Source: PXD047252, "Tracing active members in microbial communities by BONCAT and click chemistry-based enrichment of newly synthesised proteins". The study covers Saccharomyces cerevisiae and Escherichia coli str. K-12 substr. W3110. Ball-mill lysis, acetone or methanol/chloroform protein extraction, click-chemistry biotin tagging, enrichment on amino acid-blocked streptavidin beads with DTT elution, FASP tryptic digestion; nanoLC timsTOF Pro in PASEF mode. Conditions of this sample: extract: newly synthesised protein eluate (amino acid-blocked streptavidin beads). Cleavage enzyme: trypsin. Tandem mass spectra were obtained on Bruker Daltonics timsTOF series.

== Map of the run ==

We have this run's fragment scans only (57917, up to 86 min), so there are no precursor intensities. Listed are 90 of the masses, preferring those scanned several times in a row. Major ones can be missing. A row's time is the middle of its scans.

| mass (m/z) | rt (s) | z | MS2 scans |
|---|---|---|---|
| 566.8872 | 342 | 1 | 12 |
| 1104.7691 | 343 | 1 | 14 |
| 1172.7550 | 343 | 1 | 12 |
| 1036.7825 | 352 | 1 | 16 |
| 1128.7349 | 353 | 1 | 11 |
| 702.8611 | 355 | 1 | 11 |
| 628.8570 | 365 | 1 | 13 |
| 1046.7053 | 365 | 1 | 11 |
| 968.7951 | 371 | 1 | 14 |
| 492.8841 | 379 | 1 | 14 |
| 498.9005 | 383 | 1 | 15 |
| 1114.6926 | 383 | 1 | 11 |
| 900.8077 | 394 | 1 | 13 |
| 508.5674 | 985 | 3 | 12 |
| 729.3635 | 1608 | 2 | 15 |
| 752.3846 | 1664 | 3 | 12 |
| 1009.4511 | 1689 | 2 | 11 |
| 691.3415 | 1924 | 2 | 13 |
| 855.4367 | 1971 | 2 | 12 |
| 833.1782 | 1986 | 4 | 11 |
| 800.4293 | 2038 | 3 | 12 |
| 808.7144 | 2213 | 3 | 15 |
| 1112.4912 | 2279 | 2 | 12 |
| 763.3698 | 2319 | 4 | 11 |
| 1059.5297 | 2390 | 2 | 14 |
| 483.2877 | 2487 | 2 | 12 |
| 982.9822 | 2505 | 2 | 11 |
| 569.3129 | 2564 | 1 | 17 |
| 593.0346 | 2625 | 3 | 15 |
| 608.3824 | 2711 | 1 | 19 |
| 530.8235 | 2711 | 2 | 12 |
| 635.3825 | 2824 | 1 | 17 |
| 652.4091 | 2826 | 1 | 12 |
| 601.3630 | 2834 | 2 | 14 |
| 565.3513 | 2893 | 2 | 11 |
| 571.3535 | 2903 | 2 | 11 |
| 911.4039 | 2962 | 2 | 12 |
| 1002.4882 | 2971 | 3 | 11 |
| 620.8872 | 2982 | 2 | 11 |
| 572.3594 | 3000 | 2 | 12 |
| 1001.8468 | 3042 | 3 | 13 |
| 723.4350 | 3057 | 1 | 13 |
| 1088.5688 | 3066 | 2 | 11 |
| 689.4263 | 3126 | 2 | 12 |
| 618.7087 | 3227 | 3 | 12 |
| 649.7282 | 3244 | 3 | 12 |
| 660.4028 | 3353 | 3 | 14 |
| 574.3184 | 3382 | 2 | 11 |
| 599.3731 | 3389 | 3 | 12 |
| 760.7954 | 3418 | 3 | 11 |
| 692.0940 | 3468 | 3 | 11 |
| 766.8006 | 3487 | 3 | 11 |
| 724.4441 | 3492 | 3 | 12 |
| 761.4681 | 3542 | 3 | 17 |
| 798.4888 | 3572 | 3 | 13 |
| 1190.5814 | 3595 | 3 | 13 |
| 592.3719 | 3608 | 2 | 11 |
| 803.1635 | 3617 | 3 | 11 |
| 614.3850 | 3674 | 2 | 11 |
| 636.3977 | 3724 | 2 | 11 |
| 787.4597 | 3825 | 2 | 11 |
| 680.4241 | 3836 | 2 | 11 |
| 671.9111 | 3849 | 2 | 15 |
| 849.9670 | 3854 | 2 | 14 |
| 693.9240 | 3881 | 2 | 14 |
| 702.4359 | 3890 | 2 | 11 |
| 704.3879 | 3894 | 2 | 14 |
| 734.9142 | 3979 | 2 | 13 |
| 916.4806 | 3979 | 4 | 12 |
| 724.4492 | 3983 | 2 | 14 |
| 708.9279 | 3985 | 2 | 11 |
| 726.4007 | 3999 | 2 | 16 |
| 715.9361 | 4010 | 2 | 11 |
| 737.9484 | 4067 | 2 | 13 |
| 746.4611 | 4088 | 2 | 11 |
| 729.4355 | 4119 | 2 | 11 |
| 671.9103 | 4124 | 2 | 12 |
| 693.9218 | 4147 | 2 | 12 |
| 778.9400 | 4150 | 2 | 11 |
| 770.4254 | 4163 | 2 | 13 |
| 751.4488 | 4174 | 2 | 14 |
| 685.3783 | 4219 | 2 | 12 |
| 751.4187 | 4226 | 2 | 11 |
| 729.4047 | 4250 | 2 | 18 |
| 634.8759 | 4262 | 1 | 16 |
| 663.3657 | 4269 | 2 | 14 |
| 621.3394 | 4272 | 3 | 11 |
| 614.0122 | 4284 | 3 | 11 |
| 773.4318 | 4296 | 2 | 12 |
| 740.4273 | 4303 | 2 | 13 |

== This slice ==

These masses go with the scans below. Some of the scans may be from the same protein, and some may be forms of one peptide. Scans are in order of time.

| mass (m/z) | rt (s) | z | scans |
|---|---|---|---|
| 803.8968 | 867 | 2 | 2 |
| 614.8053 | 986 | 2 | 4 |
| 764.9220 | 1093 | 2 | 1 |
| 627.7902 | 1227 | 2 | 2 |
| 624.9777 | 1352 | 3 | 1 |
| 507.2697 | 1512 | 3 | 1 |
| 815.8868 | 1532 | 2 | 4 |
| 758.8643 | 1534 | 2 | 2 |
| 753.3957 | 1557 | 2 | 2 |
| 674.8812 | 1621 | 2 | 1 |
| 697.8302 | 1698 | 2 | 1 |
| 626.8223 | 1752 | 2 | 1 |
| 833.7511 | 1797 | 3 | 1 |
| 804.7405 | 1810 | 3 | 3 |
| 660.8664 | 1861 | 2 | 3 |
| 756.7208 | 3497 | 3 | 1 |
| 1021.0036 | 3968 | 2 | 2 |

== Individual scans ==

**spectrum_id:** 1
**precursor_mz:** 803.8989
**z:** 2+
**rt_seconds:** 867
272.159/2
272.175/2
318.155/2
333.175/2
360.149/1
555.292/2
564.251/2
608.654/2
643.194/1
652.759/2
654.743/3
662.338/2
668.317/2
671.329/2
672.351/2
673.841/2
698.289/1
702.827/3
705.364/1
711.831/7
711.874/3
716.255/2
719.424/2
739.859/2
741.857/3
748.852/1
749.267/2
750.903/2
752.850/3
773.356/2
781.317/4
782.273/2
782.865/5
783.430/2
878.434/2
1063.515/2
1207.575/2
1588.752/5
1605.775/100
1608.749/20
Peak annotations:
333.175 y3 +GEK
564.251 y6 +SSG
1063.515 y10
1207.575 y12 +GS
668.317 y13++ +Q
711.831 y14++ +S
272.159 b3 +LAS
702.827 y14-H2O++
Candidate: LASQGSGKWQSSGGEK (very likely)
Source protein: Biosynthetic arginine decarboxylase (speA, Q8XCX9)

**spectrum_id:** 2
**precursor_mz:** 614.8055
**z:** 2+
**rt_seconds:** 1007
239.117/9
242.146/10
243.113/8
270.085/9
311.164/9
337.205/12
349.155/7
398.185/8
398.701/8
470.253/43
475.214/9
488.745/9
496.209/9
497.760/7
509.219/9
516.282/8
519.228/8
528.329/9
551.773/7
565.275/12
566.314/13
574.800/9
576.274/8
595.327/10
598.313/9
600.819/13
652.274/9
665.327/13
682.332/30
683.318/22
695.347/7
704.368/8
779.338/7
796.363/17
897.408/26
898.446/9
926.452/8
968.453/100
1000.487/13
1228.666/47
Peak annotations:
470.253 y4
682.332 y6 +PD
796.363 y7 +N
897.408 y8 +T
968.453 y9 +A
779.338 y7-NH3
519.228 b10-NH3++
Candidate: FIATNPDTHGR (near certain)
Source protein: Ribonucleotide monophosphatase NagD (nagD, P0AF25)

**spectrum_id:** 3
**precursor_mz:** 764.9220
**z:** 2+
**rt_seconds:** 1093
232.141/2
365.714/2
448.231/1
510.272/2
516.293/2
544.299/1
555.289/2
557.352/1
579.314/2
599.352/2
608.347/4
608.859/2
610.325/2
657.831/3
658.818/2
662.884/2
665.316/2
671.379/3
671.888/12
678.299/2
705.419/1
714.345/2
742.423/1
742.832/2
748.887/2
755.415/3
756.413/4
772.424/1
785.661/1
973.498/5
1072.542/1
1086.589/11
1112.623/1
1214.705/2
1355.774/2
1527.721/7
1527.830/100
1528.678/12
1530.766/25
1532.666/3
Peak annotations:
232.141 y2 +GR
516.293 y5 +VNA
973.498 y9
1086.589 y10 +L
1214.705 y11 +K
671.888 y12++ +K
671.379 b6
772.424 b7 +T
1112.623 b10 +QLV
662.884 y12-H2O++
756.413 precursor-NH3++
Candidate: ADKKLDTQLVNAGR (near certain)
Source protein: Cystathionine beta-lyase MetC (metC, P06721)

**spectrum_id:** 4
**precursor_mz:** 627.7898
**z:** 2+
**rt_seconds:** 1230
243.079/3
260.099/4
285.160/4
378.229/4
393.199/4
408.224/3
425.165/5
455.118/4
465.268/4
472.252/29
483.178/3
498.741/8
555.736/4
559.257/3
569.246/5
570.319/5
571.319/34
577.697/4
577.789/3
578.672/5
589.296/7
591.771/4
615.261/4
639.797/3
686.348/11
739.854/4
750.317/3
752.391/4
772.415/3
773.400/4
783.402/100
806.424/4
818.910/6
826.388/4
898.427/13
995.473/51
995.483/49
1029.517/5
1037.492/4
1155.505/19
Peak annotations:
472.252 y4
571.319 y5 +V
686.348 y6 +D
783.402 y7 +P
898.427 y8 +D
995.483 y9 +P
1155.505 y10 +C[Carbamidomethyl]
569.246 b5
425.165 internal-PDPD
Candidate: VC[Carbamidomethyl]PDPDVPEAR (near certain)
Source protein: Biosynthetic arginine decarboxylase (speA, Q8XCX9)

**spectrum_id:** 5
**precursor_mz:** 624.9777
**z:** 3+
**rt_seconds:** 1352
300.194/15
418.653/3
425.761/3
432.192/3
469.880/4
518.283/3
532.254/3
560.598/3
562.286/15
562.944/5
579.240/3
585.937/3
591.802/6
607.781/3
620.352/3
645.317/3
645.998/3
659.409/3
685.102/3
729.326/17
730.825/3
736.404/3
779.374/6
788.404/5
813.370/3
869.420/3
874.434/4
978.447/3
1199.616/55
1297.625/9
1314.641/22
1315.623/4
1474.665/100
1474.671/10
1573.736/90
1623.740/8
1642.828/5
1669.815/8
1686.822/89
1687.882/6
Peak annotations:
736.404 y5
1199.616 y9
1314.641 y10 +N[Deamidated]
1474.671 y11 +C[Carbamidomethyl]
1573.736 y12 +V
1686.822 y13 +I
562.944 y13+++
300.194 b3 +SVI
591.802 y9-NH3++
1297.625 y10-NH3
729.326 y11-NH3++
Candidate: SVIVC[Carbamidomethyl]N[Deamidated]GYKDREYIR (likely)
Source protein: Biosynthetic arginine decarboxylase (speA, Q8XCX9), if the peptide is right

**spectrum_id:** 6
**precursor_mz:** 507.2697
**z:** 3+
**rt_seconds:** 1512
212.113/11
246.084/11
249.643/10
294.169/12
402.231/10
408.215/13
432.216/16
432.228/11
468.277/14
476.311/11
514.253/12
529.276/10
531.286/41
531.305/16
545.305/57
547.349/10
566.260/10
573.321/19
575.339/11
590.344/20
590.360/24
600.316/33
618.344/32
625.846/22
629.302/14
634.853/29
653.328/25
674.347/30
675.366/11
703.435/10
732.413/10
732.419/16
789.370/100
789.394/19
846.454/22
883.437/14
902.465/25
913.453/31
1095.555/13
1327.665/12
Peak annotations:
432.216 y3 +QER
545.305 y4 +L
674.347 y5 +E
789.370 y6 +D
902.465 y7 +I
634.853 y10++ +RPI
408.215 b3 +[Carbamyl]-AHR
618.344 b5 +PI
846.454 b7 +ID
1095.555 y9-NH3
625.846 y10-H2O++
600.316 b10-NH3++
1327.665 b11-H2O
294.169 internal-HR
Candidate: [Carbamyl]-AHRPIIDELQER (very likely)
Source protein: Biosynthetic arginine decarboxylase (speA, Q8XCX9)

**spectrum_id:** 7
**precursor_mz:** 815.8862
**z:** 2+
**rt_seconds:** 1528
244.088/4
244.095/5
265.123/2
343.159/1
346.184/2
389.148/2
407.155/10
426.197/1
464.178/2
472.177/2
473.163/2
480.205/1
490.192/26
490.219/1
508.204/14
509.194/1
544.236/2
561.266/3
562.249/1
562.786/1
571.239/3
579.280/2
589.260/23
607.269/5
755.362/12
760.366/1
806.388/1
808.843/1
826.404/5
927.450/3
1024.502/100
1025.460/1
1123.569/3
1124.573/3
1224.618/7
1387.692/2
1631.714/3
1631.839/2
Peak annotations:
755.362 y7
826.404 y8 +A
927.450 y9 +T
1024.502 y10 +P
1123.569 y11 +V
1224.618 y12 +T
1387.692 y13 +Y
244.095 b2 +NE
407.155 b3 +Y
508.204 b4 +T
607.269 b5 +V
389.148 b3-H2O
490.192 b4-H2O
589.260 b5-H2O
480.205 a4
1124.573 y11 isotope
Candidate: NEYTVPTAPAEDAPR (near certain)
Source protein: Biosynthetic arginine decarboxylase (speA, Q8XCX9)

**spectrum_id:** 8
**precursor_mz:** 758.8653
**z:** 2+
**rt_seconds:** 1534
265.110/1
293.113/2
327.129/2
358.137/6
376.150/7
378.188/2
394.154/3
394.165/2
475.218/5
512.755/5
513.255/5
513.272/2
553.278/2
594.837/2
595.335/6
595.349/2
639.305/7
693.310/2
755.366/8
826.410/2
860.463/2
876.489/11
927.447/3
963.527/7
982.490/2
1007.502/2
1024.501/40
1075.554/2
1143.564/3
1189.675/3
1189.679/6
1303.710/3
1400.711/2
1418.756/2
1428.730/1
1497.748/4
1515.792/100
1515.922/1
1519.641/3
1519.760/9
Compared with scan 7, this peptide measures about 114.04 Da lighter. Shared peaks include scan 7's y7, y8, y9 and y10. Shifted by that mass: that scan's b3 to 293.113 (b2 here), b4 to 394.165 (b3 here).
Peak annotations:
755.366 y7
378.188 y7++
826.410 y8 +A
927.447 y9 +T
1024.501 y10 +P
512.755 y10++
293.113 b2 +EY
394.165 b3 +T
553.278 y11-H2O++
376.150 b3-H2O
475.218 b4-H2O
513.255 y10++ isotope
Candidate: EYTVPTAPAEDAPR (very likely)
Source protein: Biosynthetic arginine decarboxylase (speA, Q8XCX9)

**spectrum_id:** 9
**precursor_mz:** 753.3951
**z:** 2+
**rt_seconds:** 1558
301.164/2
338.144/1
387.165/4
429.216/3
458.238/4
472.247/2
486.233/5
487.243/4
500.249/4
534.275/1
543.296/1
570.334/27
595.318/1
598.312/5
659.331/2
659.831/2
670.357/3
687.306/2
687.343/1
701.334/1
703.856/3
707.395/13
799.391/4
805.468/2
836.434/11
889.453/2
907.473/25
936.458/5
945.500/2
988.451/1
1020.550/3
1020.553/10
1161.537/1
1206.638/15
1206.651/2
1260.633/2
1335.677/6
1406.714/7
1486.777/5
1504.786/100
Peak annotations:
570.334 y5
707.395 y6 +H
836.434 y7 +E
907.473 y8 +A
1020.553 y9 +L
1206.638 y10 +W
1335.677 y11 +E
1406.714 y12 +A
703.856 y12++
486.233 b4
670.357 b6 +LA
799.391 b7 +E
936.458 b8 +H
1260.633 b11 +PQV
889.453 y8-H2O
659.331 y11-H2O++
659.831 y11-NH3++
458.238 a4
338.144 internal-AEH
387.165 internal-AEW
500.249 internal-AEWL
Candidate: VAEWLAEHPQVAR (near certain)
Source protein: Cystathionine beta-lyase MetC (metC, P06721)

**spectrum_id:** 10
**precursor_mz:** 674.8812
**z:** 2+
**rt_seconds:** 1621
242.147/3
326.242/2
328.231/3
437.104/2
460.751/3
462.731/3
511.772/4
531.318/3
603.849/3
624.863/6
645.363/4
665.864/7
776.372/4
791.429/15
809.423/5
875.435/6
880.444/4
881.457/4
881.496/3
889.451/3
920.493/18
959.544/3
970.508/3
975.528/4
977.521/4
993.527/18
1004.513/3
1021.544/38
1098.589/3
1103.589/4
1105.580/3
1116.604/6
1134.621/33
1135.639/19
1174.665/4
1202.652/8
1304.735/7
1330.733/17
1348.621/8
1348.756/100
Peak annotations:
645.363 y5
920.493 y7 +QF
460.751 y7++
1021.544 y8 +T
1134.621 y9 +L
975.528 b8
1103.589 b9 +Q
1202.652 b10 +V
1004.513 y8-NH3
1116.604 y9-H2O
1174.665 a10
1348.756 precursor
Candidate: TLLTQFRDQVK (near certain)
Source protein: Biosynthetic arginine decarboxylase (speA, Q8XCX9)

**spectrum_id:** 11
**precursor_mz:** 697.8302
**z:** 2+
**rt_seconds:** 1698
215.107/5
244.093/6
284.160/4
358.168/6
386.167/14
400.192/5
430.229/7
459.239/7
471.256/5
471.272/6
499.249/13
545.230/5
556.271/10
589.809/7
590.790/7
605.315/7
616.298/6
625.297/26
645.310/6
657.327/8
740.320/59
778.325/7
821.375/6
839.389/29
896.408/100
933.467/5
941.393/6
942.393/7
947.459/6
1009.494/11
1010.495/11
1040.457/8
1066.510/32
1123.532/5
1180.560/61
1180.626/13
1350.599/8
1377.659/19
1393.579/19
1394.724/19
Peak annotations:
625.297 y5
740.320 y6 +D
839.389 y7 +V
896.408 y8 +G
1009.494 y9 +L
1066.510 y10 +G
1123.532 y11 +G
1180.560 y12 +G
590.790 y12++
215.107 b2 +DV
386.167 b5 +GGG
499.249 b6 +L
556.271 b7 +G
821.375 y7-H2O
471.256 a6
1010.495 y9 isotope
Candidate: DVGGGLGVDYEGTR (near certain)
Source protein: Biosynthetic arginine decarboxylase (speA, Q8XCX9)

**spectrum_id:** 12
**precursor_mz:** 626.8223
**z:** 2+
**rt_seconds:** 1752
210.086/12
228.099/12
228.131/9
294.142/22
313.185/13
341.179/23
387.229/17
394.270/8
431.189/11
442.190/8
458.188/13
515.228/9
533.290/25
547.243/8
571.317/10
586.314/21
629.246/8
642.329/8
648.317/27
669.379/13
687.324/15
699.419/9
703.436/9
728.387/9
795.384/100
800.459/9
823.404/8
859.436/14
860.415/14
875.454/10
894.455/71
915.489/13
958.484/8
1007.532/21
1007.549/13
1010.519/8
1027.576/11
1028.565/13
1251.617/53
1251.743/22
Peak annotations:
533.290 y5
648.317 y6 +D
795.384 y7 +F
894.455 y8 +V
1007.532 y9 +L
228.099 b3-H2O
341.179 b4-H2O
Candidate: ASSLVFDSVEAK (very likely)
Source protein: Cystathionine beta-lyase MetC (metC, P06721)

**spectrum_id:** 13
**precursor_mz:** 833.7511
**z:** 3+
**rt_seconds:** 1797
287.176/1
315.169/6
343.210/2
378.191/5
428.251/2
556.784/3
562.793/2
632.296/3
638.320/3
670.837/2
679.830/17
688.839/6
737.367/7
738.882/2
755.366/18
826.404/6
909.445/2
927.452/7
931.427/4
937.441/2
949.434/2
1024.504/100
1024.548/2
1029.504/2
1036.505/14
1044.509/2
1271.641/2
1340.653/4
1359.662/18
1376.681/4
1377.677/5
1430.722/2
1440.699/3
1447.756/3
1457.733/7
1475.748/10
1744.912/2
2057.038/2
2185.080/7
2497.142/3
Compared with scan 7, this peptide measures about 868.47 Da heavier. Shared peaks include scan 7's y7, y8, y9 and y10. Moved by the same mass: that scan's b4 to 1376.681 (b12 here), b5 to 1475.748 (b13 here).
Peak annotations:
343.210 y3 +APR
755.366 y7
378.191 y7++
826.404 y8 +A
927.452 y9 +T
1024.504 y10 +P
1036.505 y19++
2185.080 y20 +I
315.169 b3 +SNI
428.251 b4 +I
556.784 b10++
638.320 b11++ +Y
1376.681 b12 +T
688.839 b12++
1475.748 b13 +V
737.367 y7-H2O
909.445 y9-H2O
1359.662 b12-NH3
679.830 b12-H2O++
1457.733 b13-H2O
287.176 a3
1447.756 a13
1377.677 b12 isotope
Candidate: SNIIGVERNEYTVPTAPAEDAPR (very likely)
Source protein: Biosynthetic arginine decarboxylase (speA, Q8XCX9)

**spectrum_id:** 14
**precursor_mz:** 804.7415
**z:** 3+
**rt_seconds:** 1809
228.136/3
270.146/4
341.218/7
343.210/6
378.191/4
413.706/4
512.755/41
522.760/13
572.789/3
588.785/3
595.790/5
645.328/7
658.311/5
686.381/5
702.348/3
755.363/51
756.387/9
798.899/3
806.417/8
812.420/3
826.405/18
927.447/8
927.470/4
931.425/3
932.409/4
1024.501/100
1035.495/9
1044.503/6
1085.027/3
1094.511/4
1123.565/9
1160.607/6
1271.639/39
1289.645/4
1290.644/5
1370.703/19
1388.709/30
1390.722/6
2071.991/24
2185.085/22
Compared with scan 13, the neutral mass is about 87.03 Da lighter. Recurring here: scan 13's y3, y7, y7++, y8, y9, y10 and y20. Shifted by that mass, divided by the ion's charge: scan 13's b3 to 228.136 (b2 here), b4 to 341.218 (b3 here), b12 to 1289.645 (b11 here), b12++ to 645.328 (b11++ here), b13 to 1388.709 (b12 here).
Peak annotations:
343.210 y3 +APR
658.311 y6 +AED
755.363 y7 +P
378.191 y7++
826.405 y8 +A
413.706 y8++
927.447 y9 +T
1024.501 y10 +P
512.755 y10++
1123.565 y11 +V
2071.991 y19
2185.085 y20 +I
228.136 b2 +NI
341.218 b3 +I
1289.645 b11
645.328 b11++
1388.709 b12 +V
1035.495 b19++
1271.639 b11-H2O
1370.703 b12-H2O
270.146 internal-PTA
1290.644 b11 isotope
Candidate: NIIGVERNEYTVPTAPAEDAPR (very likely)
Source protein: Biosynthetic arginine decarboxylase (speA, Q8XCX9)

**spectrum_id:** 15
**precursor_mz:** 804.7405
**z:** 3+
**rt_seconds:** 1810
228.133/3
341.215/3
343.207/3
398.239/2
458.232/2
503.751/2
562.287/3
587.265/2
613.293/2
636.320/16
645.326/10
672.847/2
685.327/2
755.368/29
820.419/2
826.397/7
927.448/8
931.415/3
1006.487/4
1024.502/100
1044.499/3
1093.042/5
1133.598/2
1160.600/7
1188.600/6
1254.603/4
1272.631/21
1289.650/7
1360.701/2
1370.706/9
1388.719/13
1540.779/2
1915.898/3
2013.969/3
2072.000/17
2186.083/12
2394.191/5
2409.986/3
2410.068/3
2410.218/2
The same precursor as scan 14 and at about the same time. Shared peaks include that scan's b11++, b12, y3, y7, y8, y9, y10 and y19.
Peak annotations:
343.207 y3 +APR
458.232 y4 +D
755.368 y7 +PAE
826.397 y8 +A
927.448 y9 +T
1024.502 y10 +P
562.287 y11++ +V
1915.898 y17
2072.000 y19 +GV
1093.042 y20++ +I
228.133 b2 +NI
341.215 b3 +I
398.239 b4 +G
1188.600 b10
1289.650 b11 +T
645.326 b11++
1388.719 b12 +V
1006.487 y10-H2O
503.751 y10-H2O++
685.327 y13-H2O++
1272.631 b11-NH3
636.320 b11-H2O++
1370.706 b12-H2O
820.419 b15-H2O++
1160.600 a10
Candidate: NIIGVERNEYTVPTAPAEDAPR (near certain)
Source protein: Biosynthetic arginine decarboxylase (speA, Q8XCX9)

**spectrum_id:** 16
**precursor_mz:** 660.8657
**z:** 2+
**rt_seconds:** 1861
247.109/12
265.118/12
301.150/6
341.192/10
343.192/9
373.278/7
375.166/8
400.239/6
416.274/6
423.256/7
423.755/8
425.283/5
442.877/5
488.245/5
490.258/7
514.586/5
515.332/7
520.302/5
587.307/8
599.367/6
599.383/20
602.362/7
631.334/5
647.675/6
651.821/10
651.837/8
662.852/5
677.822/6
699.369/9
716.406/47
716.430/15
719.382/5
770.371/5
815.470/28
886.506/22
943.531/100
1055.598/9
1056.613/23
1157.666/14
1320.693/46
Peak annotations:
515.332 y4
602.362 y5 +S
716.406 y6 +N
815.470 y7 +V
886.506 y8 +A
943.531 y9 +G
1056.613 y10 +L
1157.666 y11 +T
265.118 b2 +YT
719.382 b7
699.369 y6-NH3
520.302 y10-NH3++
247.109 b2-H2O
488.245 b5-H2O
301.150 internal-VNS
Candidate: YTLGAVNSVIQR (near certain)
Source protein: Cystathionine beta-lyase MetC (metC, P06721)

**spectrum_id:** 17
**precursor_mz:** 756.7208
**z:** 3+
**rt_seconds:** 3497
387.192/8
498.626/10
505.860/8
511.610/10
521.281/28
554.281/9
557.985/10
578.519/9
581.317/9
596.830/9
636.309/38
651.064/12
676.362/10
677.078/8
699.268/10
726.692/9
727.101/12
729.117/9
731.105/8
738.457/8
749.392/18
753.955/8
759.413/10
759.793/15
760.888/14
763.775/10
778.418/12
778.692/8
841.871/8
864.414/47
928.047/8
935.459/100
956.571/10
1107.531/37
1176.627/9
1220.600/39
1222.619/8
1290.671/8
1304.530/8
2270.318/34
Peak annotations:
521.281 y5
636.309 y6 +D
749.392 y7 +L
864.414 y8 +D
935.459 y9 +A
581.317 y11++ +LI
778.418 b7
1107.531 b10 +VDD
1220.600 b11 +L
Candidate: LHIGLEDVDDLIADLDAGFAR (very likely)
Source protein: Cystathionine beta-lyase MetC (metC, P06721)

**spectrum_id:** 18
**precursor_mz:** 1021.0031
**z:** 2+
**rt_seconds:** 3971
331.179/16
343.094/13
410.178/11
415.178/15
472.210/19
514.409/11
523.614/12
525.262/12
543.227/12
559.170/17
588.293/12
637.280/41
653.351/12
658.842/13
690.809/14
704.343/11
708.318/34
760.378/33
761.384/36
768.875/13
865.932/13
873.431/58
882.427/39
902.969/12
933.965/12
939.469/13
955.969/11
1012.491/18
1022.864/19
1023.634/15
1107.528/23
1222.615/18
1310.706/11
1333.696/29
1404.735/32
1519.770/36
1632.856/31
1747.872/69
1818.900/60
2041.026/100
Compared with scan 17, the neutral mass is about 227.15 Da lighter. The peaks in common include scan 17's b10. Moved by the same mass: that scan's y8 to 637.280 (y6 here), y9 to 708.318 (y7 here).
Peak annotations:
637.280 y6
708.318 y7 +A
1107.528 b10
1333.696 b12 +LI
1404.735 b13 +A
1519.770 b14 +D
760.378 b14++
1632.856 b15 +L
1747.872 b16 +D
1818.900 b17 +A
1012.491 precursor-NH3++
415.178 internal-GLED
Candidate: LHIGLEDVDDLIADLDAGF (very likely)
Source protein: Cystathionine beta-lyase MetC (metC, P06721)

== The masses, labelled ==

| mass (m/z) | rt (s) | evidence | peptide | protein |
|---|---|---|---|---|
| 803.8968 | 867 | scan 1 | LASQGSGKWQSSGGEK | speA |
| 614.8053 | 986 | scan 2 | FIATNPDTHGR | nagD |
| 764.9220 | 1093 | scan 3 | ADKKLDTQLVNAGR | metC |
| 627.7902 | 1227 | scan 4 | VC[Carbamidomethyl]PDPDVPEAR | speA |
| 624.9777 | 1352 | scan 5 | SVIVC[Carbamidomethyl]N[Deamidated]GYKDREYIR (uncertain) | speA, if the peptide is right |
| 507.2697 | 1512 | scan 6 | [Carbamyl]-AHRPIIDELQER | speA |
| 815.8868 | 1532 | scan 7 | NEYTVPTAPAEDAPR | speA |
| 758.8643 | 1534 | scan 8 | EYTVPTAPAEDAPR | speA |
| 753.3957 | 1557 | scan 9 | VAEWLAEHPQVAR | metC |
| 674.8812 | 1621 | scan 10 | TLLTQFRDQVK | speA |
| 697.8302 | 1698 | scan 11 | DVGGGLGVDYEGTR | speA |
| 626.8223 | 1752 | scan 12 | ASSLVFDSVEAK | metC |
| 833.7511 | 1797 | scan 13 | SNIIGVERNEYTVPTAPAEDAPR | speA |
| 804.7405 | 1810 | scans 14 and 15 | NIIGVERNEYTVPTAPAEDAPR | speA |
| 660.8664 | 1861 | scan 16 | YTLGAVNSVIQR | metC |
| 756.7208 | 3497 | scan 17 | LHIGLEDVDDLIADLDAGFAR | metC |
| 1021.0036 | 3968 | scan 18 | LHIGLEDVDDLIADLDAGF | metC |

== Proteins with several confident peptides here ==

- Scans 1, 4, 6, 7, 8, 10, 11, 13, 14 and 15: 9 peptides of Biosynthetic arginine decarboxylase (speA, Q8XCX9). These scans cover residues 59-69, 225-240, 308-321, 374-396, 469-480 and 619-629 of its 658 residues. Scan 5 may belong here too.
- Scans 3, 9, 12, 16, 17 and 18: 6 peptides of Cystathionine beta-lyase MetC (metC, P06721). These scans cover residues 2-15, 19-42, 273-285 and 373-393 of its 395 residues.